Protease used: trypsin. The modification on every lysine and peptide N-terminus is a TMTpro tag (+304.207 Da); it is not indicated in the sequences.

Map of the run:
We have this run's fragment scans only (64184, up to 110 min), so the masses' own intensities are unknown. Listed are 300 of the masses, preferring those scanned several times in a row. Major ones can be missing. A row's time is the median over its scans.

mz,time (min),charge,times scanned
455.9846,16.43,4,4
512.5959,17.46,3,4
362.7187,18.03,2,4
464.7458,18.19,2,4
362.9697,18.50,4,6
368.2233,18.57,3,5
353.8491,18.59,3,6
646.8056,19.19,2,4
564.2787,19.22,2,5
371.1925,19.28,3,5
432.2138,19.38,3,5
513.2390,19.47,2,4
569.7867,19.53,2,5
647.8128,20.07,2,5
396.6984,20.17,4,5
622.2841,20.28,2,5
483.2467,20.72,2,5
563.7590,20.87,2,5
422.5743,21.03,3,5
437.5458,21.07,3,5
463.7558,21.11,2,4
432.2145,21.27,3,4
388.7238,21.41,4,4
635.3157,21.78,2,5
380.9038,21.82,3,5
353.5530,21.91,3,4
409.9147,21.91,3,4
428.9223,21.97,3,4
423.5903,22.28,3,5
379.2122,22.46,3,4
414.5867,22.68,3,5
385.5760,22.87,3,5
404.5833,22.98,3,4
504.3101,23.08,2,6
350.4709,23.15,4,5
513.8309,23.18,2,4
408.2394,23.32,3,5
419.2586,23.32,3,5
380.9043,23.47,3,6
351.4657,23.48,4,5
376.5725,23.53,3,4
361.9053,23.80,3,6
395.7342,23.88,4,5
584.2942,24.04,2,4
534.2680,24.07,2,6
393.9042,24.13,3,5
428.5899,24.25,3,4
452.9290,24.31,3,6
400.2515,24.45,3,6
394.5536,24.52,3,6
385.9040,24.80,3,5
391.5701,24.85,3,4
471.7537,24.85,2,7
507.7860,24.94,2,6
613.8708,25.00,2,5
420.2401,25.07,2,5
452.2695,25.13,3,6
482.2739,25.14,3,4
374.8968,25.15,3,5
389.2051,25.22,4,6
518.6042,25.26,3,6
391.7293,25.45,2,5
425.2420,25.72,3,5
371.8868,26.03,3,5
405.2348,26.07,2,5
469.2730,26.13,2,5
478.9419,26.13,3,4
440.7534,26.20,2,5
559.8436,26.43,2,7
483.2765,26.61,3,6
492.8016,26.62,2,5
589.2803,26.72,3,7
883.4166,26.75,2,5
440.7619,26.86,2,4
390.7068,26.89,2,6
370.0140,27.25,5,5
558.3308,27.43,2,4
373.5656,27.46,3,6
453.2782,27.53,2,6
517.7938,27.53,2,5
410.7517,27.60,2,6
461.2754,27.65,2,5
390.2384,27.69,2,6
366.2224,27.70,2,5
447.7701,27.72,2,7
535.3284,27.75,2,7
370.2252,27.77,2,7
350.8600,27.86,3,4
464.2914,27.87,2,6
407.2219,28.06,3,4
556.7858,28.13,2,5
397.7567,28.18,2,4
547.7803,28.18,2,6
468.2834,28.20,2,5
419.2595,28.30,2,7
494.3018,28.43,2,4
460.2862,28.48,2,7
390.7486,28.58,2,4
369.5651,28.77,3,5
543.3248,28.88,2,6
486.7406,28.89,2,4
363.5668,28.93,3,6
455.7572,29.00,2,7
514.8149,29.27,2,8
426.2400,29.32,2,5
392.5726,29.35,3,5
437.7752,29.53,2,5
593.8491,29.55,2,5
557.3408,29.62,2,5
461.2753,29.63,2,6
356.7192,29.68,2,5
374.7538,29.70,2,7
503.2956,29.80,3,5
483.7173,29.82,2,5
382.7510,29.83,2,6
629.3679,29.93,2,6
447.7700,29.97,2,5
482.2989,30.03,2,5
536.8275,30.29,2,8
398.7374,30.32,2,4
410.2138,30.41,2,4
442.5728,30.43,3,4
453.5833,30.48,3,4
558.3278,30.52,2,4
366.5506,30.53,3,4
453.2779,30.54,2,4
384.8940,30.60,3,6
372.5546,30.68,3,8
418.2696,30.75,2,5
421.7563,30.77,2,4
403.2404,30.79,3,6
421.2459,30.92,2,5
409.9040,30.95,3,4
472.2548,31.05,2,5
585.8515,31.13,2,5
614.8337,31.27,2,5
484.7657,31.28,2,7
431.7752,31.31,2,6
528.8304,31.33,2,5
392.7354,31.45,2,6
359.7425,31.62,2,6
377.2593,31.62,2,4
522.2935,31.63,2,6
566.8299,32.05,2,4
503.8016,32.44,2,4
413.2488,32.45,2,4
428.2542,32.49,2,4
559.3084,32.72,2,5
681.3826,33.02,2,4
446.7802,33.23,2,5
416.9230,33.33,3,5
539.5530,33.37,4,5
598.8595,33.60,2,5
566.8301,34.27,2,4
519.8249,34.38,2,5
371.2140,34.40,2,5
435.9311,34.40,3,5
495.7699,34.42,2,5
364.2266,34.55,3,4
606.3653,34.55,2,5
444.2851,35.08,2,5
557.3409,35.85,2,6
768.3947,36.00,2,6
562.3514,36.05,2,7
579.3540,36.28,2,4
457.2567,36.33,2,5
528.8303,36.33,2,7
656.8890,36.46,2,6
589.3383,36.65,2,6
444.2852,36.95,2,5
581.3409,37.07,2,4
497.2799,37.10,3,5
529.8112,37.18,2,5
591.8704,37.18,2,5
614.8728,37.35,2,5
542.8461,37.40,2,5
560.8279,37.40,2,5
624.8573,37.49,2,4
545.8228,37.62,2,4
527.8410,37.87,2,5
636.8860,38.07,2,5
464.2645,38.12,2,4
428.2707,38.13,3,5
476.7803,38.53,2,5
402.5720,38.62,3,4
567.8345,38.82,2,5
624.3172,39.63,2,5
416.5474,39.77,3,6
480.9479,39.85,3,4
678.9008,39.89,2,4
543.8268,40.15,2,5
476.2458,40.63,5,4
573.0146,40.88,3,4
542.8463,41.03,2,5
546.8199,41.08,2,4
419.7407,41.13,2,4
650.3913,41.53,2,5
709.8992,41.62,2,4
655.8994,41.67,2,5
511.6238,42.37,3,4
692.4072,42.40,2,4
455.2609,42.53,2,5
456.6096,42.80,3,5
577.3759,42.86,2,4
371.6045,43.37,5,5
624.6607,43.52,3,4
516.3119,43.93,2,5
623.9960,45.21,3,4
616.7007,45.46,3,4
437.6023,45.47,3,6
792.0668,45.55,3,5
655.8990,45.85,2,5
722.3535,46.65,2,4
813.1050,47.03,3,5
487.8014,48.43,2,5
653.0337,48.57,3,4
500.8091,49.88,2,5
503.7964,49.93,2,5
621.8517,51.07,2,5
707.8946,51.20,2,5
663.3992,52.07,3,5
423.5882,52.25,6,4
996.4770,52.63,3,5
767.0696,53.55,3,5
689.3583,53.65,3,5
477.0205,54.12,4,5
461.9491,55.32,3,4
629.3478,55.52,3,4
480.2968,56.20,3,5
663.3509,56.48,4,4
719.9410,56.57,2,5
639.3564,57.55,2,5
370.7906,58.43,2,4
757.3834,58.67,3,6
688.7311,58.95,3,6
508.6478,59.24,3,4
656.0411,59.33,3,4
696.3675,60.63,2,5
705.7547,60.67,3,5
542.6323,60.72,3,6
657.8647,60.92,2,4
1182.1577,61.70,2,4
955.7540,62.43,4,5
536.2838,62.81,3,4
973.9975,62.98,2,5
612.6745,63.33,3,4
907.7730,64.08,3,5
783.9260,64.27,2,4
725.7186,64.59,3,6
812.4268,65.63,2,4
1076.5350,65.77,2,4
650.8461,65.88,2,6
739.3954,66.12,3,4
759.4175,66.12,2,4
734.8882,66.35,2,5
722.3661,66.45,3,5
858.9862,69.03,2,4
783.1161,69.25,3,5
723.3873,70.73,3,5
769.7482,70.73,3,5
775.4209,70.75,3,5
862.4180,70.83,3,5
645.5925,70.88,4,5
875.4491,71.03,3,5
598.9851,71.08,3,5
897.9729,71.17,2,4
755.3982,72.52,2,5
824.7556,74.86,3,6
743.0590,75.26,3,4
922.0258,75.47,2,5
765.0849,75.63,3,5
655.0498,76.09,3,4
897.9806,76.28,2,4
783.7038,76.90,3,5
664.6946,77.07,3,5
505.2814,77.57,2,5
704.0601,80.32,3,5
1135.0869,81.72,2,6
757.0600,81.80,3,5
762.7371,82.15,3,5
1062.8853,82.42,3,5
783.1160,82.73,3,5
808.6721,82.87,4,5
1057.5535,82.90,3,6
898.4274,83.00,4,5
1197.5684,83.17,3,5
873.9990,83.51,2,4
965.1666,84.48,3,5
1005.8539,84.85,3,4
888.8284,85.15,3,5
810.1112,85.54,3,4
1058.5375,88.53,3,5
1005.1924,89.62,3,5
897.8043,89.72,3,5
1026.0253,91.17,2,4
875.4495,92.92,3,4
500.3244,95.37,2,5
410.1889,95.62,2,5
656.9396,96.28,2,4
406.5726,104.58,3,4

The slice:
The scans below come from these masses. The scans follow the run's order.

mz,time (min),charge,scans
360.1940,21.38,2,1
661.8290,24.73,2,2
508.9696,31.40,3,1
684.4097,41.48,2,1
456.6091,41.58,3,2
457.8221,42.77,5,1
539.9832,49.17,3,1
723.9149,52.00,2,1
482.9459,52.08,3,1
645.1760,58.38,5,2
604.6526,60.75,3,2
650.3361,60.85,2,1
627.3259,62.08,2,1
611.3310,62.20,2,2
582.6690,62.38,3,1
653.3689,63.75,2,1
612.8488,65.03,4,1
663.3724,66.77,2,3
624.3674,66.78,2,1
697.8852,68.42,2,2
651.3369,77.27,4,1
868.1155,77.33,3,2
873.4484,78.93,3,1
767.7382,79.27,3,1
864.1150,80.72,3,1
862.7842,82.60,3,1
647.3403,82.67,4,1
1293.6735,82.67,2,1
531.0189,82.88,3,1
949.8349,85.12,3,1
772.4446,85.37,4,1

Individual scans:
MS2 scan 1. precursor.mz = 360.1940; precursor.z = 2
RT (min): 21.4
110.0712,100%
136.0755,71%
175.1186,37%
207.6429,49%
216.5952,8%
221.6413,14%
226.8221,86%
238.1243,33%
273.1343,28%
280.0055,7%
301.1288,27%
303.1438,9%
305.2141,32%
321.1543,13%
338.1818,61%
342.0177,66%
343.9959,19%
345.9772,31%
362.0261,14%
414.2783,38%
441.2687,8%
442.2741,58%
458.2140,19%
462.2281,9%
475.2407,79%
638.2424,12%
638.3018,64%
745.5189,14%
Top hit: no confident match

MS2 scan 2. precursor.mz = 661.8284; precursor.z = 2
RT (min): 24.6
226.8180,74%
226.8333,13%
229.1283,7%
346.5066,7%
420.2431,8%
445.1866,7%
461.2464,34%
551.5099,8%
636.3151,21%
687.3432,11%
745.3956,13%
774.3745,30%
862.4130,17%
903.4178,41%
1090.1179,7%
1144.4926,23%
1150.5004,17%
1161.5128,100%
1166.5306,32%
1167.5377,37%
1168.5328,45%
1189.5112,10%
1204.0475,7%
Top hit: DESPESQAR
Certainty: confident
Also possible: n/a
Peak identities:
903.4178: y8
461.2464: y4
774.3745: y7
636.3151: b3
862.4130: b5
687.3432: y6
420.2431: b1
229.1283: y2-NH3

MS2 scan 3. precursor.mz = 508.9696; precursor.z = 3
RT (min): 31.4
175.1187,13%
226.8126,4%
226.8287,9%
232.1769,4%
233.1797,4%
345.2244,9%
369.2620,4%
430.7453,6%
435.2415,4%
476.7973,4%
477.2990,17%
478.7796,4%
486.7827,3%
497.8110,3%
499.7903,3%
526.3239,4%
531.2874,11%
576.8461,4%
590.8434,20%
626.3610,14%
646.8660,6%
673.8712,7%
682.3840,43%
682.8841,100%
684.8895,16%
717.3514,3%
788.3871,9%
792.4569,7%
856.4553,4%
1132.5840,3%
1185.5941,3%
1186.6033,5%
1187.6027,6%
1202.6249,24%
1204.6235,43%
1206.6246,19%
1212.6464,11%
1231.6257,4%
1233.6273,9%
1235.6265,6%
Top hit: KAGEGEAVR
Certainty: confident
Also possible: n/a
Peak identities:
590.8434: b6++
626.3610: b7++
175.1187: y1
531.2874: y5
788.3871: y8
345.2244: y3
526.3239: b5++
369.2620: b1++
497.8110: b4++
717.3514: y7

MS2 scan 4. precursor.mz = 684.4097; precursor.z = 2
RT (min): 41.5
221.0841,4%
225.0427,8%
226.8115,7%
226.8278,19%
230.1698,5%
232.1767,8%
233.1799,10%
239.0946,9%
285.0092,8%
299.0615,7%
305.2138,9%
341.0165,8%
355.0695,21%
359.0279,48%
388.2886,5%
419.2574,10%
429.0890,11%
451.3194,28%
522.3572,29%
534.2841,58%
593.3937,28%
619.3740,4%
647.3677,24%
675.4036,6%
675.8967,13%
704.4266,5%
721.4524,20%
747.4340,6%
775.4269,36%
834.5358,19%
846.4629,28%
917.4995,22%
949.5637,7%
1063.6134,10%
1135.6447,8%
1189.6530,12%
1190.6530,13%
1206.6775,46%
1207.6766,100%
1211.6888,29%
Top hit: NDIQAAK
Certainty: confident
Also possible: n/a
Peak identities:
534.2841: b2
775.4269: b4
522.3572: y2
846.4629: b5
593.3937: y3
451.3194: y1
647.3677: b3
917.4995: b6
721.4524: y4
834.5358: y5
675.8967: precursor-NH3++
419.2574: b1
305.2138: tag ion
949.5637: y6
747.4340: a4
675.4036: precursor-H2O++
704.4266: y4-NH3
619.3740: a3

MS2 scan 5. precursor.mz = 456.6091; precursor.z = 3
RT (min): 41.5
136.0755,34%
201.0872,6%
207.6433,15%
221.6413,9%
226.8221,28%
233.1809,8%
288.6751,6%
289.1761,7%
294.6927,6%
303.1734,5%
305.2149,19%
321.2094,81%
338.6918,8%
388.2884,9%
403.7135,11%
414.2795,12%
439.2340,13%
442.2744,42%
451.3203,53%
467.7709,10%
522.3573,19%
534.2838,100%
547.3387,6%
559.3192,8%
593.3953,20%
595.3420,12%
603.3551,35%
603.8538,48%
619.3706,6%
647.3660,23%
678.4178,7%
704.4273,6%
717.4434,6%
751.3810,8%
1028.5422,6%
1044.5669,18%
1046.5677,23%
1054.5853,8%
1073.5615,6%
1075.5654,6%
The same neutral mass as scan 4, in a different charge state and at about the same time. The peaks in common include that scan's b2, b3, y1, y2 and y3.
Top hit: NDIQAAK
Certainty: fairly confident
Also possible: n/a
Peak identities:
534.2838: b2
451.3203: y1
647.3660: b3
593.3953: y3
522.3573: y2
305.2149: tag ion
704.4273: y4-NH3
619.3706: a3

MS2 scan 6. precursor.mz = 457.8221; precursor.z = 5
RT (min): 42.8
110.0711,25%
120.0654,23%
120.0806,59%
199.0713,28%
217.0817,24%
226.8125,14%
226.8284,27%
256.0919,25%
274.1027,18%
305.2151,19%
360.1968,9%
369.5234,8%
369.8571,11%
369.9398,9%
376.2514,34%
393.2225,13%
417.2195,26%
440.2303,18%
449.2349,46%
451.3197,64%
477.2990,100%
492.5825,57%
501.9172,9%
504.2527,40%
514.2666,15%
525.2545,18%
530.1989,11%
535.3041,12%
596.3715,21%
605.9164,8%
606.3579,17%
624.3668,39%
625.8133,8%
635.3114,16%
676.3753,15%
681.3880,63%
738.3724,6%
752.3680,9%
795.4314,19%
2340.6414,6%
Top hit: TEHYDRYPHMFSGGQR
Certainty: fairly confident
Also possible: n/a
Peak identities:
120.0806: imm F
504.2527: y5
417.2195: y4
110.0711: imm H
305.2151: tag ion
635.3114: b7++
535.3041: b2
752.3680: b9++
360.1968: y3
501.9172: b9+++
369.5234: b6+++

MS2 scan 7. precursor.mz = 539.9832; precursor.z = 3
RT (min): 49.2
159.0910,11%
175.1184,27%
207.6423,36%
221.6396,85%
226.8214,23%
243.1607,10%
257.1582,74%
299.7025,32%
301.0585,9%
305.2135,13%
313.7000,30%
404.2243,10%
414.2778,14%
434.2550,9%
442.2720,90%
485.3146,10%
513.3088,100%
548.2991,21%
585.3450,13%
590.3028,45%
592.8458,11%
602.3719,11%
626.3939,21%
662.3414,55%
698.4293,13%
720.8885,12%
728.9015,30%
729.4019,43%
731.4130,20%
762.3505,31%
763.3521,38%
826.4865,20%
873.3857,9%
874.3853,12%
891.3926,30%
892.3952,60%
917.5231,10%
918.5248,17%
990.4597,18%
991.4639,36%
Top hit: ENNIQLTGLRR
Certainty: confident
Also possible: n/a
Peak identities:
662.3414: b3
175.1184: y1
548.2991: b2
826.4865: y7-NH3
585.3450: y5-NH3
305.2135: tag ion
698.4293: y6-NH3
592.8458: y10++
602.3719: y5
434.2550: b1
Probably mixed in: HALVEGDWQTR/3 at m/z 539.29, with y3 404.2243, b2 513.3088, y4 590.3028, b3 626.3939, y6 762.3505, y7 891.3926, y8 990.4597

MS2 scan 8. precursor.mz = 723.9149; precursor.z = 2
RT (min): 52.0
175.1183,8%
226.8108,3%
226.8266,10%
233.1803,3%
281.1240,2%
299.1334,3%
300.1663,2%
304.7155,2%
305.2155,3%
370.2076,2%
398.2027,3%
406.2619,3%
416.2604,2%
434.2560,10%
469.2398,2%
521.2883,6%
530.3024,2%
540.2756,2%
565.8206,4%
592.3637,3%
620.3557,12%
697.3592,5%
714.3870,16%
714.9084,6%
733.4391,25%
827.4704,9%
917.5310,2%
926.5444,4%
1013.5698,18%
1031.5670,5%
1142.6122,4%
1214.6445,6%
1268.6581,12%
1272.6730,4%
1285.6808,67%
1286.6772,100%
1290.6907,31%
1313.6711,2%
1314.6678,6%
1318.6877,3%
Top hit: ESVLPSNVAAR
Certainty: confident
Also possible: n/a
Peak identities:
733.4391: b4
1013.5698: y10
714.3870: y7
620.3557: b3
434.2560: b1
827.4704: y8
175.1183: y1
714.9084: precursor-H2O++
521.2883: b2
1031.5670: b7
697.3592: y7-NH3
926.5444: y9
299.1334: int. PSN
592.3637: a3
398.2027: int. PSNV
406.2619: a1
305.2155: tag ion
281.1240: int. PSN-H2O
530.3024: y5
300.1663: y3-NH3
540.2756: int. PSNVAA
469.2398: int. PSNVA
416.2604: y4
917.5310: b6

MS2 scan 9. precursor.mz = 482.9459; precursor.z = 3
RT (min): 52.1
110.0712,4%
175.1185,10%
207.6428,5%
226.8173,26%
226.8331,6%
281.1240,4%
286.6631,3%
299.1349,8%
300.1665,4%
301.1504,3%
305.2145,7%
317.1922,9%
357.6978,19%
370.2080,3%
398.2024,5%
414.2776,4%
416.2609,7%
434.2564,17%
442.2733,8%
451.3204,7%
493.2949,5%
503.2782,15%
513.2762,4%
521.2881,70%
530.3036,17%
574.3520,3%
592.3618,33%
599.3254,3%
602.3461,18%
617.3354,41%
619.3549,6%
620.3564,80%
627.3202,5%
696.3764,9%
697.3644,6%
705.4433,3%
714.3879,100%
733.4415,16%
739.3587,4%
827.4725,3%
Same neutral mass as scan 8, at another charge and at about the same time. Recurring here: scan 8's b2, b3, b4, y1, y4, y5, y7 and y8.
Top hit: ESVLPSNVAAR
Certainty: confident
Also possible: n/a
Peak identities:
714.3879: y7
620.3564: b3
521.2881: b2
617.3354: y6
592.3618: a3
357.6978: y7++
602.3461: b3-H2O
530.3036: y5
434.2564: b1
733.4415: b4
503.2782: b2-H2O
175.1185: y1
696.3764: y7-H2O
317.1922: y3
299.1349: int. PSN
416.2609: y4
305.2145: tag ion
697.3644: y7-NH3
493.2949: a2
398.2024: int. PSNV
513.2762: y5-NH3
300.1665: y3-NH3
281.1240: int. PSN-H2O
599.3254: y6-H2O
827.4725: y8
301.1504: int. SNV
705.4433: a4

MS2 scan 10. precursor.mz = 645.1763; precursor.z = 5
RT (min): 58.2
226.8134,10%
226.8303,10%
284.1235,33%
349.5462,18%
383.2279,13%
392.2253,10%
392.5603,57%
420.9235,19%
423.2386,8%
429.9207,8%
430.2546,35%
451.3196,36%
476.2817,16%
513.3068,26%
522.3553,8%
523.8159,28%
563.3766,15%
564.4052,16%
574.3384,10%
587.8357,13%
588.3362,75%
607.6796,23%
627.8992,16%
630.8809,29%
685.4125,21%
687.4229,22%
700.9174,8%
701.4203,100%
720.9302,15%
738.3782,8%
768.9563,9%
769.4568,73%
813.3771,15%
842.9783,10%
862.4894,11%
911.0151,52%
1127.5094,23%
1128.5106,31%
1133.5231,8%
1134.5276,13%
Top hit: HKGDELIPGEPADEKELK
Certainty: confident
Also possible: n/a
Peak identities:
701.4203: b7++
588.3362: b5++
769.4568: y8++
392.5603: b5+++
911.0151: y11++
451.3196: y1
430.2546: b6+++
284.1235: int. PGE
523.8159: b4++
513.3068: y8+++
607.6796: y11+++
685.4125: y6++
349.5462: b4+++
627.8992: y5++
564.4052: y2
720.9302: y7++
563.3766: y4++
862.4894: y10++
842.9783: b10++

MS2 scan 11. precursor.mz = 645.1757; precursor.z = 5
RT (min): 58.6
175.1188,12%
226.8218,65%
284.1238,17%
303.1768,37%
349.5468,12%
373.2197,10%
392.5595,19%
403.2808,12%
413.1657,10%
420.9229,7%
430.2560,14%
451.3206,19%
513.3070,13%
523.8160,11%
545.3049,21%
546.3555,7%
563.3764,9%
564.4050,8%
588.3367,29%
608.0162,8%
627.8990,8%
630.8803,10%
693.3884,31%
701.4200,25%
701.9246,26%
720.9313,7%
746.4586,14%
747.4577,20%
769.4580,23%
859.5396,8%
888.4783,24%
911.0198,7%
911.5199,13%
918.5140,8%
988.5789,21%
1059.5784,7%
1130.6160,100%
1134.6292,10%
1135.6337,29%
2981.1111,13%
Same precursor as scan 10 and at about the same time. The peaks in common include that scan's y1, y2, y4++, y5++, y7++, y8++, y8+++ and y11++.
Top hit: HKGDELIPGEPADEKELK
Certainty: confident
Also possible: n/a
Peak identities:
588.3367: b5++
701.9246: b7++ isotope
701.4200: b7++
769.4580: y8++
451.3206: y1
392.5595: b5+++
284.1238: int. PGE
430.2560: b6+++
513.3070: y8+++
911.5199: y11++ isotope
349.5468: b4+++
523.8160: b4++
413.1657: int. EPAD
563.3764: y4++
918.5140: b12-NH3++
627.8990: y5++
564.4050: y2
911.0198: y11++
720.9313: y7++

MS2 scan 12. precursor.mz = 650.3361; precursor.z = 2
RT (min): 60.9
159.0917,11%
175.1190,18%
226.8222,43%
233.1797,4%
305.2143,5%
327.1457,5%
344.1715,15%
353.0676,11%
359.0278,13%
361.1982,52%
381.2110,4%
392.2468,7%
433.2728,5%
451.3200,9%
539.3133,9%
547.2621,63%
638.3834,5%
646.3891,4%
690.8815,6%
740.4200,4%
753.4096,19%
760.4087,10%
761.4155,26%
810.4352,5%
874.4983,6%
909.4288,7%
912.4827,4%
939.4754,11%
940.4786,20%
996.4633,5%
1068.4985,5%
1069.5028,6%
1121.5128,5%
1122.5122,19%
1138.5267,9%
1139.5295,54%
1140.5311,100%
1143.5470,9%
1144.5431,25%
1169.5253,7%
Top hit: SFVDGEWR
Certainty: confident
Also possible: n/a
Peak identities:
547.2621: y4
361.1982: y2
753.4096: b4
175.1190: y1
344.1715: y2-NH3
939.4754: b6
159.0917: imm W
539.3133: b2
392.2468: b1
638.3834: b3
810.4352: b5
305.2143: tag ion

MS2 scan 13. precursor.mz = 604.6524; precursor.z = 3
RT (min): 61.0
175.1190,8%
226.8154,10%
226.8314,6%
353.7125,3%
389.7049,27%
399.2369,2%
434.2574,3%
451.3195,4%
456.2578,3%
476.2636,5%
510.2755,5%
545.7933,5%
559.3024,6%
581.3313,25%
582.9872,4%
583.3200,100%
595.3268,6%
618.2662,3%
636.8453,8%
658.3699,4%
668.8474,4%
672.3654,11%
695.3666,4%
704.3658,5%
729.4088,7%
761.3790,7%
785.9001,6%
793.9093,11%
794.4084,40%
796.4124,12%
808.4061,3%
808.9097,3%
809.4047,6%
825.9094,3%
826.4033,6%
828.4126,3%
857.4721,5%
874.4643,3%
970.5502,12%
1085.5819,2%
Top hit: SRDDLQAVM[Oxidation]AMVR
Certainty: confident
Also possible: n/a
Peak identities:
583.3200: precursor-CH4SO+++
389.7049: b4++
970.5502: y9-CH4SO
175.1190: y1
761.3790: b4-NH3
729.4088: y7-CH4SO
559.3024: y5-CH4SO
595.3268: b8++
510.2755: b6++
704.3658: b10++
545.7933: b7++
476.2636: y4
857.4721: y8-CH4SO
695.3666: b10-H2O++
658.3699: y6-CH4SO
668.8474: b9++
874.4643: b5-NH3
1085.5819: y10-CH4SO

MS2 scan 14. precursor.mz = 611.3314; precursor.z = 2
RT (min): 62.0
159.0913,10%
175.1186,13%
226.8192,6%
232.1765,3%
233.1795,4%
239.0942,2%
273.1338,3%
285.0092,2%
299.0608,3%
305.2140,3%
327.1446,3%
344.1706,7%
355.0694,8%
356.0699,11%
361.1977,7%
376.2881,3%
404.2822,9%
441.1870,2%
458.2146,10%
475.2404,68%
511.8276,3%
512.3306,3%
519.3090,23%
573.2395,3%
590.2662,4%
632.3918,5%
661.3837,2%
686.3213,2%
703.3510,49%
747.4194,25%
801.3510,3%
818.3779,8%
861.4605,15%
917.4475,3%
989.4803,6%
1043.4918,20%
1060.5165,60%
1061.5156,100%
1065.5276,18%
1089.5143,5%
Top hit: VDIDNWR
Certainty: confident
Also possible: n/a
Peak identities:
475.2404: y3
703.3510: y5
747.4194: b4
519.3090: b2
861.4605: b5
175.1186: y1
458.2146: y3-NH3
159.0913: imm W
404.2822: b1
818.3779: y6
361.1977: y2
344.1706: y2-NH3
632.3918: b3
590.2662: y4
376.2881: a1
305.2140: tag ion
573.2395: y4-NH3
801.3510: y6-NH3
686.3213: y5-NH3

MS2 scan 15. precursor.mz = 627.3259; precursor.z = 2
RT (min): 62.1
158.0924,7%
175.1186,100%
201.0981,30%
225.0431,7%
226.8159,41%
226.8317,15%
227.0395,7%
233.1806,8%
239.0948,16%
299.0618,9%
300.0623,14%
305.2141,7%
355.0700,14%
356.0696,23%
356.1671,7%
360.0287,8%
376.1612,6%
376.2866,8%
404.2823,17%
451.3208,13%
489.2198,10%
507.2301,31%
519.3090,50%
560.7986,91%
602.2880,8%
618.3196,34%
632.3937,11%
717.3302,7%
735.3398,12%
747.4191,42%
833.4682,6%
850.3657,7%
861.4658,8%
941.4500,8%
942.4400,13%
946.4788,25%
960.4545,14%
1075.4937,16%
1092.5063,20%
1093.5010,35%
Relative to scan 14, the neutral mass is about 31.99 Da heavier. Shared peaks include scan 14's b1, b2, b3, b4, b5 and y1. Moved by the same mass: scan 14's y3 to 507.2301, y5 to 735.3398, y6 to 850.3657.
Top hit: VDIDNW[Dioxidation]R
Certainty: fairly confident
Also possible: n/a
Peak identities:
175.1186: y1
519.3090: b2
747.4191: b4
618.3196: precursor-H2O++
507.2301: y3
404.2823: b1
735.3398: y5
632.3937: b3
489.2198: y3-H2O
861.4658: b5
376.2866: a1
717.3302: y5-H2O
850.3657: y6
305.2141: tag ion
158.0924: y1-NH3
833.4682: a5
376.1612: y2-NH3

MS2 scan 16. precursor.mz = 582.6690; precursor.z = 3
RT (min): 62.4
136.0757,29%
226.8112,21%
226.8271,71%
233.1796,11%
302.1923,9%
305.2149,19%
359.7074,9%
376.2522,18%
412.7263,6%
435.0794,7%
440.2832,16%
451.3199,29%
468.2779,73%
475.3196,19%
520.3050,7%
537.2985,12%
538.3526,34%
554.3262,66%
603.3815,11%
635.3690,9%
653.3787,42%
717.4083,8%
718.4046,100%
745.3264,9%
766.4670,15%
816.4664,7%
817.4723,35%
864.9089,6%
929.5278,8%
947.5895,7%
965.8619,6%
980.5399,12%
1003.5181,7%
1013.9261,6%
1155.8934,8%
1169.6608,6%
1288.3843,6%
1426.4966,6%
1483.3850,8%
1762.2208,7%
Top hit: AVQDVYLDSK
Certainty: confident
Also possible: n/a
Peak identities:
718.4046: b4
653.3787: y3
817.4723: b5
538.3526: y2
136.0757: imm Y
451.3199: y1
475.3196: b2
305.2149: tag ion
376.2522: b1
766.4670: y4
980.5399: b6
603.3815: b3
635.3690: y3-H2O
929.5278: y5

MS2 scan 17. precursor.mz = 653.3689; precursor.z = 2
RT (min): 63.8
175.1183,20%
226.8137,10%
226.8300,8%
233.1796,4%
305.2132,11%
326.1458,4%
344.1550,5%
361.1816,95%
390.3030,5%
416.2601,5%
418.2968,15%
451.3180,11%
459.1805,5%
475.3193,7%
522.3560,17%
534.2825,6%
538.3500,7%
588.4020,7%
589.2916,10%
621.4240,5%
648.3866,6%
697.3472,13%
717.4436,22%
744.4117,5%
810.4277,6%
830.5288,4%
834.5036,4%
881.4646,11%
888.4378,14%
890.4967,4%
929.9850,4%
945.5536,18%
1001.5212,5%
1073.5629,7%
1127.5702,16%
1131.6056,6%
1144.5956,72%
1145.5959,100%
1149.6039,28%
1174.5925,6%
Top hit: LGLEIDGER
Certainty: confident
Also possible: n/a
Peak identities:
361.1816: y3
717.4436: b4
175.1183: y1
945.5536: b6
418.2968: b1
888.4378: y8
305.2132: tag ion
589.2916: y5
475.3193: b2
588.4020: b3
344.1550: y3-NH3
390.3030: a1
459.1805: y4-NH3
830.5288: b5

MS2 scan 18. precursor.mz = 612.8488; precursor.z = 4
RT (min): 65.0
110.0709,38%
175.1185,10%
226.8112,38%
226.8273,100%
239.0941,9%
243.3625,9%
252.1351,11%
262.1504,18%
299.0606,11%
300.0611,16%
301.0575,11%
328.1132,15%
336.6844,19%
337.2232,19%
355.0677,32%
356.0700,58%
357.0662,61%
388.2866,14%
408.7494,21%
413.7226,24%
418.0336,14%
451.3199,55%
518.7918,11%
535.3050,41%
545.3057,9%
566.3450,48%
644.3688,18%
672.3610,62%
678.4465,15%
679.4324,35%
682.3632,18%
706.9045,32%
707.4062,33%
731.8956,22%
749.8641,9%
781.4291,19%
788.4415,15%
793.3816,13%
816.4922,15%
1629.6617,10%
Top hit: TEHPGPLPETVVAHLDK
Certainty: confident
Also possible: n/a
Peak identities:
672.3610: b3
451.3199: y1
566.3450: y2
535.3050: b2
110.0709: imm H
679.4324: y3
707.4062: y10++ isotope
706.9045: y10++
413.7226: b5++
731.8956: b11++
408.7494: y4++
781.4291: b12++
336.6844: b3++
644.3688: a3
682.3632: b10++
816.4922: y4
518.7918: b7++
252.1351: int. PGP

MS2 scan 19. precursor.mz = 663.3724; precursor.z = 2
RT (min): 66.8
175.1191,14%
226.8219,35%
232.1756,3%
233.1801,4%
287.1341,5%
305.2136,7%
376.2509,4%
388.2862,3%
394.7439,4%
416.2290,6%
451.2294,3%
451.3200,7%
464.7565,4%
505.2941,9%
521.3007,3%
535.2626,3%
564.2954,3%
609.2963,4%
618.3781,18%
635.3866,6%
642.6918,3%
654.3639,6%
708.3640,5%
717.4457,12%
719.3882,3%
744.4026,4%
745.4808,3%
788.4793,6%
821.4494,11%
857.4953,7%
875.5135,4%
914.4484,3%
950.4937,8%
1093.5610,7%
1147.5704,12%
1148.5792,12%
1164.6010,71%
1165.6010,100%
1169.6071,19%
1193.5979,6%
Top hit: AEIVASFER
Certainty: confident
Also possible: n/a
Peak identities:
618.3781: b3
175.1191: y1
717.4457: b4
821.4494: y7
505.2941: b2
950.4937: y8
305.2136: tag ion
654.3639: precursor-H2O++
788.4793: b5
287.1341: y2-NH3
708.3640: y6
376.2509: b1
875.5135: b6
609.2963: y5
451.2294: y3

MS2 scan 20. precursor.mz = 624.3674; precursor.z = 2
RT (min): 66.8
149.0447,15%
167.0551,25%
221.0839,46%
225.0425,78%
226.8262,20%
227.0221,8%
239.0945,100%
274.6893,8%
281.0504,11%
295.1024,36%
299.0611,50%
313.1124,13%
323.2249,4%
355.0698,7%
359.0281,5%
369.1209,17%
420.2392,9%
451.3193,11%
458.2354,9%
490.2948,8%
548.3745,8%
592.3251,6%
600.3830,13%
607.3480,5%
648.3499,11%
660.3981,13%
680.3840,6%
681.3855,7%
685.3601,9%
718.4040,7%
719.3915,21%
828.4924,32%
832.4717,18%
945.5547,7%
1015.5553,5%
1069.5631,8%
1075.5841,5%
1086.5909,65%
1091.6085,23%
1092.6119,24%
Top hit: DVQ[Deamidated]ALLQR
Certainty: leaning
Also possible: n/a
Peak identities:
828.4924: y7
719.3915: b4
832.4717: b5
600.3830: y5
648.3499: b3
420.2392: b1
945.5547: b6

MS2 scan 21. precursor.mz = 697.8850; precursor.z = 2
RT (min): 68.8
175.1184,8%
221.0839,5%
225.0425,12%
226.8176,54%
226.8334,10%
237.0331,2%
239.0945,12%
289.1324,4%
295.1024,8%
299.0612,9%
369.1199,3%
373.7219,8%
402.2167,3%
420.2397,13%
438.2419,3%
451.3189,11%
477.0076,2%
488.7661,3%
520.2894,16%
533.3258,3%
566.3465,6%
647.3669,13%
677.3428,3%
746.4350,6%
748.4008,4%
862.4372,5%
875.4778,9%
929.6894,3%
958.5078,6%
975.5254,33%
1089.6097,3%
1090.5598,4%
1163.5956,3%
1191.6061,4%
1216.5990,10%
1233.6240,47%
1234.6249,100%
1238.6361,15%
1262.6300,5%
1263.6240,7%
Top hit: DINVETIMR
Certainty: confident
Also possible: n/a
Peak identities:
975.5254: y8
520.2894: y4
647.3669: b3
420.2397: b1
875.4778: b5
175.1184: y1
746.4350: b4
958.5078: b6-H2O
862.4372: y7
289.1324: y2-NH3
748.4008: y6
533.3258: b2
1089.6097: b7
402.2167: y3-NH3

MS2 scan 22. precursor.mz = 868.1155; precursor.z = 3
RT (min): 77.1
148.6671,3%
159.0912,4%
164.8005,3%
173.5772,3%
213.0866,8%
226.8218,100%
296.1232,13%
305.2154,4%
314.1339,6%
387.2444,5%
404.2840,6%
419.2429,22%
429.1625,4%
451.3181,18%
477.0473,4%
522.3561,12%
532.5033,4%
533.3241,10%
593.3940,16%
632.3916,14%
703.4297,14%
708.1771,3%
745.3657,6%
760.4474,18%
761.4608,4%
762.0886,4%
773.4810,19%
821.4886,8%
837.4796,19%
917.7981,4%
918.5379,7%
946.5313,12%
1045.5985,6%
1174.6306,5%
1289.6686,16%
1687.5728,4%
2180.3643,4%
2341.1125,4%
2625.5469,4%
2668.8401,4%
Top hit: VEVAGWVEDPDTYPM[Oxidation]AAK
Certainty: confident
Also possible: n/a
Peak identities:
419.2429: y5++
773.4810: y5-CH4SO
837.4796: y5
451.3181: y1
760.4474: b5
1289.6686: b9
593.3940: y3
703.4297: b4
632.3916: b3
296.1232: int. PDT-H2O
946.5313: b6
522.3561: y2
533.3241: b2
213.0866: int. DP
918.5379: a6
404.2840: b1
1045.5985: b7
314.1339: int. PDT
387.2444: y5-CH4SO++
1174.6306: b8
429.1625: int. DPDT
159.0912: imm W
305.2154: tag ion

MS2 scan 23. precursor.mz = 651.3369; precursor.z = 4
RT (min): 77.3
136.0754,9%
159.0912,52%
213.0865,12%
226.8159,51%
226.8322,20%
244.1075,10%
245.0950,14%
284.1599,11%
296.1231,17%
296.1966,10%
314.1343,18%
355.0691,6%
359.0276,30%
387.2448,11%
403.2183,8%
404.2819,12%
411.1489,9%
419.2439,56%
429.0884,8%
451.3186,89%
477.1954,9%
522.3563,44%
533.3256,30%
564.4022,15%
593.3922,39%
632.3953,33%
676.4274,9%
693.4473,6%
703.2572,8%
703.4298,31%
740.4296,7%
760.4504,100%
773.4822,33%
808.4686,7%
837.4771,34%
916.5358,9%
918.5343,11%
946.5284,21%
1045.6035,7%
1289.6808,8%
Same neutral mass as scan 22, at another charge and at about the same time. Recurring here: scan 22's b5, b6, b7, y1, y2, y3, y5 and y5++.
Top hit: VEVAGWVEDPDTYPM[Oxidation]AAK
Certainty: confident
Also possible: n/a
Peak identities:
760.4504: b5
451.3186: y1
419.2439: y5++
159.0912: imm W
522.3563: y2
593.3922: y3
837.4771: y5
773.4822: y5-CH4SO
632.3953: b3
703.4298: b4
533.3256: b2
946.5284: b6
314.1343: int. PDT
296.1231: int. PDT-H2O
245.0950: int. PM[Oxidation]
213.0865: int. DP
404.2819: b1
918.5343: a6
387.2448: y5-CH4SO++
244.1075: int. GW
136.0754: imm Y
676.4274: y4-CH4SO
477.1954: int. PDTY
740.4296: y4
1045.6035: b7

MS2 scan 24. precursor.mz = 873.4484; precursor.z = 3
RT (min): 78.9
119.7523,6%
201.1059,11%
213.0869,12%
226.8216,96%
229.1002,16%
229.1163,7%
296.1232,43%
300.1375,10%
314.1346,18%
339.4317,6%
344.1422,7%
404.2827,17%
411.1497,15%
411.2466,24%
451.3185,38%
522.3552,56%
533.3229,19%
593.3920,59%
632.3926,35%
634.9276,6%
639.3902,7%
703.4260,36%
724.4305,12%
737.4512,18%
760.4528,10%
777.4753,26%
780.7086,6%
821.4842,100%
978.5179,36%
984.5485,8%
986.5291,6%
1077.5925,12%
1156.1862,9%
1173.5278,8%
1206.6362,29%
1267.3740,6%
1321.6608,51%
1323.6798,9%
Against scan 22, this peptide measures about 16.00 Da heavier. The peaks in common include scan 22's b1, b2, b3, b4, b5, y1, y2 and y3.
Top hit: VEVAGW[Dioxidation]VEDPDTYPMAAK
Certainty: fairly confident
Also possible: n/a
Peak identities:
821.4842: y5
593.3920: y3
522.3552: y2
1321.6608: b9
296.1232: int. PDT-H2O
451.3185: y1
703.4260: b4
978.5179: b6
632.3926: b3
1206.6362: b8
411.2466: y5++
533.3229: b2
314.1346: int. PDT
404.2827: b1
229.1002: int. PM
724.4305: y4
213.0869: int. DP
1077.5925: b7
201.1059: int. PM-CO
760.4528: b5
300.1375: int. PMA
984.5485: y6
344.1422: int. VED
229.1163: int. EV

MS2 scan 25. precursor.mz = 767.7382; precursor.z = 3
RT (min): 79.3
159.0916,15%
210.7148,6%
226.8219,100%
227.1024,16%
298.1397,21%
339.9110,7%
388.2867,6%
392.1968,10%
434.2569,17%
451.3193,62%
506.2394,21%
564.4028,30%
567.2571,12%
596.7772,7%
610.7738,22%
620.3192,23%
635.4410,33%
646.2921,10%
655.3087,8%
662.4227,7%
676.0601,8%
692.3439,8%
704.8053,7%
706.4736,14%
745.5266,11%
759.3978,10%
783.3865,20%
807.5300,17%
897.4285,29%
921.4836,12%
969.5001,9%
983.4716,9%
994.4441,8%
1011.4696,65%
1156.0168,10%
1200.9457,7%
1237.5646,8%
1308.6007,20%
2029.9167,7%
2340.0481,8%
Top hit: EADYNNPEAWTAALK
Certainty: confident
Also possible: n/a
Peak identities:
1011.4696: b6
451.3193: y1
635.4410: y3
564.4028: y2
897.4285: b5
620.3192: b3
298.1397: int. PEA
783.3865: b4
1308.6007: b9
434.2569: b1
807.5300: y5
227.1024: int. PE
159.0916: imm W
706.4736: y4
983.4716: a6
994.4441: b6-NH3
1237.5646: b8

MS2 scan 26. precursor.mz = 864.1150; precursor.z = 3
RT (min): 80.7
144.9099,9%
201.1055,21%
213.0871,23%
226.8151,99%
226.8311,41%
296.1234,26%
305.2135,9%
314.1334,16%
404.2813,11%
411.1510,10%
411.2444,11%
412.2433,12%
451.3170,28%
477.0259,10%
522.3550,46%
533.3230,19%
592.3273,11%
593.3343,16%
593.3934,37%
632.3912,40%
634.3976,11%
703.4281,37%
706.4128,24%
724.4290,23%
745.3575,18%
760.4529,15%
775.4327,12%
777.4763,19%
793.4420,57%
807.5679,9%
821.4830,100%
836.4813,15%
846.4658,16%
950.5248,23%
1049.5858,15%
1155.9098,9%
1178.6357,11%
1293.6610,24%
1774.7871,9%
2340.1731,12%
Against scan 23, this peptide measures about 12.00 Da lighter. Recurring here: that scan's b1, b2, b3, b4, b5, y1, y2 and y3.
Top hit: VEVAGW[Trp->Kynurenin]VEDPDTYPMAAK
Certainty: fairly confident
Also possible: n/a
Peak identities:
821.4830: y5
522.3550: y2
632.3912: b3
593.3934: y3
703.4281: b4
451.3170: y1
296.1234: int. PDT-H2O
1293.6610: b9
213.0871: int. DP
724.4290: y4
950.5248: b6
533.3230: b2
314.1334: int. PDT
760.4529: b5
1049.5858: b7
404.2813: b1
1178.6357: b8
411.2444: y5++
305.2135: tag ion

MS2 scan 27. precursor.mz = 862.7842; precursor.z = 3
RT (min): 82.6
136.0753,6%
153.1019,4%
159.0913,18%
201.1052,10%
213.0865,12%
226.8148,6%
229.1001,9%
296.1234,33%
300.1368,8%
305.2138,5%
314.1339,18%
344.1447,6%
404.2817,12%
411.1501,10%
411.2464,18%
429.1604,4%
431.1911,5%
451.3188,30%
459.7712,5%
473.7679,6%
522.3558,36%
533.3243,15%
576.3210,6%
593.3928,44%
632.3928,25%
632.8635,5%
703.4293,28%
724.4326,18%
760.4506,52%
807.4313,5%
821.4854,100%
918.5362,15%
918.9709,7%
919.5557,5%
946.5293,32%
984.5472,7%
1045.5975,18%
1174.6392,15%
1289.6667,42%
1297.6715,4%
Against scan 26, this peptide measures about 3.99 Da lighter. Recurring here: that scan's b4, b5, y1, y2, y3, y4, y5 and y5++. Shifted by that mass: that scan's b6 to 946.5293, b7 to 1045.5975, b8 to 1174.6392, b9 to 1289.6667.
Top hit: VEVAGWVEDPDTYPMAAK
Certainty: confident
Also possible: n/a
Peak identities:
821.4854: y5
760.4506: b5
593.3928: y3
1289.6667: b9
522.3558: y2
296.1234: int. PDT-H2O
946.5293: b6
451.3188: y1
703.4293: b4
632.3928: b3
411.2464: y5++
1045.5975: b7
159.0913: imm W
314.1339: int. PDT
724.4326: y4
533.3243: b2
918.5362: a6
1174.6392: b8
404.2817: b1
213.0865: int. DP
201.1052: int. PM-CO
229.1001: int. PM
300.1368: int. PMA
984.5472: y6
136.0753: imm Y
344.1447: int. VED
305.2138: tag ion
1297.6715: y9
429.1604: int. DPDT

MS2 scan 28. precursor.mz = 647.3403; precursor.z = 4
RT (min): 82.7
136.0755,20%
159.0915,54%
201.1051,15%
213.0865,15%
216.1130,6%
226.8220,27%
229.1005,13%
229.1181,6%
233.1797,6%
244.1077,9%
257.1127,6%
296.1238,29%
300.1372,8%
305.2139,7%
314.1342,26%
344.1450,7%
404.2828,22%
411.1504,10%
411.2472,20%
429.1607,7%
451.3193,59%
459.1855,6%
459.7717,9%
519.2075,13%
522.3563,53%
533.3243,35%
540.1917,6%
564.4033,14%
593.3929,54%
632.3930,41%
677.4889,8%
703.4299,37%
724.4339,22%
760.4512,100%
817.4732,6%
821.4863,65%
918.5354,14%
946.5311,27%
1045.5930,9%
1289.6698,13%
Same neutral mass as scan 27, in a different charge state and at about the same time. Recurring here: that scan's b7, b9, y1, y2, y3, y4, y5 and y5++.
Top hit: VEVAGWVEDPDTYPMAAK
Certainty: confident
Also possible: n/a
Peak identities:
760.4512: b5
821.4863: y5
451.3193: y1
593.3929: y3
159.0915: imm W
522.3563: y2
632.3930: b3
703.4299: b4
533.3243: b2
296.1238: int. PDT-H2O
946.5311: b6
314.1342: int. PDT
724.4339: y4
404.2828: b1
411.2472: y5++
136.0755: imm Y
213.0865: int. DP
201.1051: int. PM-CO
918.5354: a6
229.1005: int. PM
1289.6698: b9
244.1077: int. GW
1045.5930: b7
300.1372: int. PMA
429.1607: int. DPDT
305.2139: tag ion
344.1450: int. VED
216.1130: int. GW-CO
229.1181: int. EV

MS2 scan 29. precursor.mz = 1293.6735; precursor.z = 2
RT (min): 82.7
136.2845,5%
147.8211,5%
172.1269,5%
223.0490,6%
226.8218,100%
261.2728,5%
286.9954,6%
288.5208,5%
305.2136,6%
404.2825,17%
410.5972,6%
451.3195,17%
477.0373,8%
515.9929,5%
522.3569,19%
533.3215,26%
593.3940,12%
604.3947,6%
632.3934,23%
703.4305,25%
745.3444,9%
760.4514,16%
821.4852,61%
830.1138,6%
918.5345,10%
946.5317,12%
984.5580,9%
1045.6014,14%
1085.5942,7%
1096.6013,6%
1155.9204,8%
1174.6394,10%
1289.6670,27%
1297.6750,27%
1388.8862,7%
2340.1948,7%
Same neutral mass as scan 28, in a different charge state and at about the same time. Shared peaks include that scan's b5, b6, b7, b9, y1, y2, y3 and y5.
Top hit: VEVAGWVEDPDTYPMAAK
Certainty: confident
Also possible: n/a
Peak identities:
821.4852: y5
1297.6750: y9
1289.6670: b9
533.3215: b2
703.4305: b4
632.3934: b3
522.3569: y2
451.3195: y1
404.2825: b1
760.4514: b5
1045.6014: b7
946.5317: b6
593.3940: y3
1174.6394: b8
918.5345: a6
984.5580: y6
1085.5942: y7
305.2136: tag ion
604.3947: a3

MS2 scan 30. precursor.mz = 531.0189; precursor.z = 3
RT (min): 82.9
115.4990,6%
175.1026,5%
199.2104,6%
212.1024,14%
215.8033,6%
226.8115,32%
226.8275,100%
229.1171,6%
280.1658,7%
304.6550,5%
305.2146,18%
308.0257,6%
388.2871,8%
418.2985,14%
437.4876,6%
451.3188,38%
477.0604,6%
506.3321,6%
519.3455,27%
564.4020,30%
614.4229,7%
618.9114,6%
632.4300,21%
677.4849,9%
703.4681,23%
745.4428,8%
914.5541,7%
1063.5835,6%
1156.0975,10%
Top hit: LTIAPNLLK
Certainty: confident
Also possible: n/a
Peak identities:
451.3188: y1
564.4020: y2
519.3455: b2
703.4681: b4
632.4300: b3
305.2146: tag ion
418.2985: b1
677.4849: y3
614.4229: b3-H2O
914.5541: b6

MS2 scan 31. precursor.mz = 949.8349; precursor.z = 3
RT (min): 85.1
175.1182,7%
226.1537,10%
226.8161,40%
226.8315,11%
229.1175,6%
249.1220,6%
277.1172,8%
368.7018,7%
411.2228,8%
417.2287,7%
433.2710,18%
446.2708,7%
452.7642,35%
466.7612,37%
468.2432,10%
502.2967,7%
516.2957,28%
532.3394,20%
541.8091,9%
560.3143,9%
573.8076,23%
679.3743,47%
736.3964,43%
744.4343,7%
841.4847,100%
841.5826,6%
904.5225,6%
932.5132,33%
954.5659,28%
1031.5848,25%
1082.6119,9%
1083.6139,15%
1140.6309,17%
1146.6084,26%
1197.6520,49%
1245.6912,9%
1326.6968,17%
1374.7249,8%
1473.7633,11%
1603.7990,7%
Top hit: QVM[Oxidation]GPVVDVEFEGGELPAINSALR
Certainty: confident
Also possible: n/a
Peak identities:
841.4847: y8
1197.6520: y12
679.3743: b3
736.3964: b4
932.5132: b6
954.5659: y9
1146.6084: b8
1031.5848: b7
532.3394: b2
433.2710: b1
1140.6309: y11
1326.6968: y13
1083.6139: y10
1473.7633: y14
1082.6119: b8-CH4SO
560.3143: y5
1374.7249: b10
411.2228: int. PVVD
277.1172: int. EF
175.1182: y1
446.2708: y4
744.4343: y7
904.5225: a6
229.1175: int. VE
249.1220: int. EF-CO

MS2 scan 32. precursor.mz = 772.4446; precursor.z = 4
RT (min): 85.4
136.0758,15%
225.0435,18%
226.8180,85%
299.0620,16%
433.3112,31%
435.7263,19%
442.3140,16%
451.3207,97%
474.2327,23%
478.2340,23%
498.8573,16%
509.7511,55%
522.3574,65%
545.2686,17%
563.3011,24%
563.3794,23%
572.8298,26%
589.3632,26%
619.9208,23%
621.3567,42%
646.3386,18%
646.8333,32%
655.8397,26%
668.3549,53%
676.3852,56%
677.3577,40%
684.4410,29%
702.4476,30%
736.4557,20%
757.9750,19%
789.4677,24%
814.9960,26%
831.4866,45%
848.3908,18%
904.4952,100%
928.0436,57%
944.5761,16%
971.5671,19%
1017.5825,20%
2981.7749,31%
Top hit: EEILDLQSPENFELELKK
Certainty: confident
Also possible: n/a
Peak identities:
904.4952: b5
451.3207: y1
928.0436: y10++
676.3852: b3
433.3112: y1-H2O
684.4410: y6++
814.9960: y8++
563.3011: b2
789.4677: b4
619.9208: y5++
563.3794: y4++
1017.5825: b6
757.9750: y7++
971.5671: y11++
442.3140: y2++
498.8573: y3++

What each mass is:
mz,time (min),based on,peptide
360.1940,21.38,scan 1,unknown
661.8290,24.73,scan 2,DESPESQAR
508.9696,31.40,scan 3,KAGEGEAVR
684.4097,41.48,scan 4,NDIQAAK
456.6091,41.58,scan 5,NDIQAAK
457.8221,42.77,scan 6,TEHYDRYPHMFSGGQR
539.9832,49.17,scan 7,ENNIQLTGLRR
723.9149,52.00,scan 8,ESVLPSNVAAR
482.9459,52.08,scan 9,ESVLPSNVAAR
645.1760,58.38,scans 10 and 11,HKGDELIPGEPADEKELK
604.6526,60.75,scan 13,SRDDLQAVM[Oxidation]AMVR
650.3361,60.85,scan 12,SFVDGEWR
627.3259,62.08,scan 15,VDIDNW[Dioxidation]R
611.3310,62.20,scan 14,VDIDNWR
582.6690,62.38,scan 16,AVQDVYLDSK
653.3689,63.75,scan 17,LGLEIDGER
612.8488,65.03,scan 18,TEHPGPLPETVVAHLDK
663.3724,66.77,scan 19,AEIVASFER
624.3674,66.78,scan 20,DVQ[Deamidated]ALLQR (uncertain)
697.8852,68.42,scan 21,DINVETIMR
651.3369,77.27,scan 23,VEVAGWVEDPDTYPM[Oxidation]AAK
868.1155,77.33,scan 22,VEVAGWVEDPDTYPM[Oxidation]AAK
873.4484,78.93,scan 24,VEVAGW[Dioxidation]VEDPDTYPMAAK
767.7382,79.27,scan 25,EADYNNPEAWTAALK
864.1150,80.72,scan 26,VEVAGW[Trp->Kynurenin]VEDPDTYPMAAK
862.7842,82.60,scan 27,VEVAGWVEDPDTYPMAAK
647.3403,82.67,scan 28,VEVAGWVEDPDTYPMAAK
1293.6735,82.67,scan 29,VEVAGWVEDPDTYPMAAK
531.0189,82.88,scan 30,LTIAPNLLK
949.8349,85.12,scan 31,QVM[Oxidation]GPVVDVEFEGGELPAINSALR
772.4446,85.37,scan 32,EEILDLQSPENFELELKK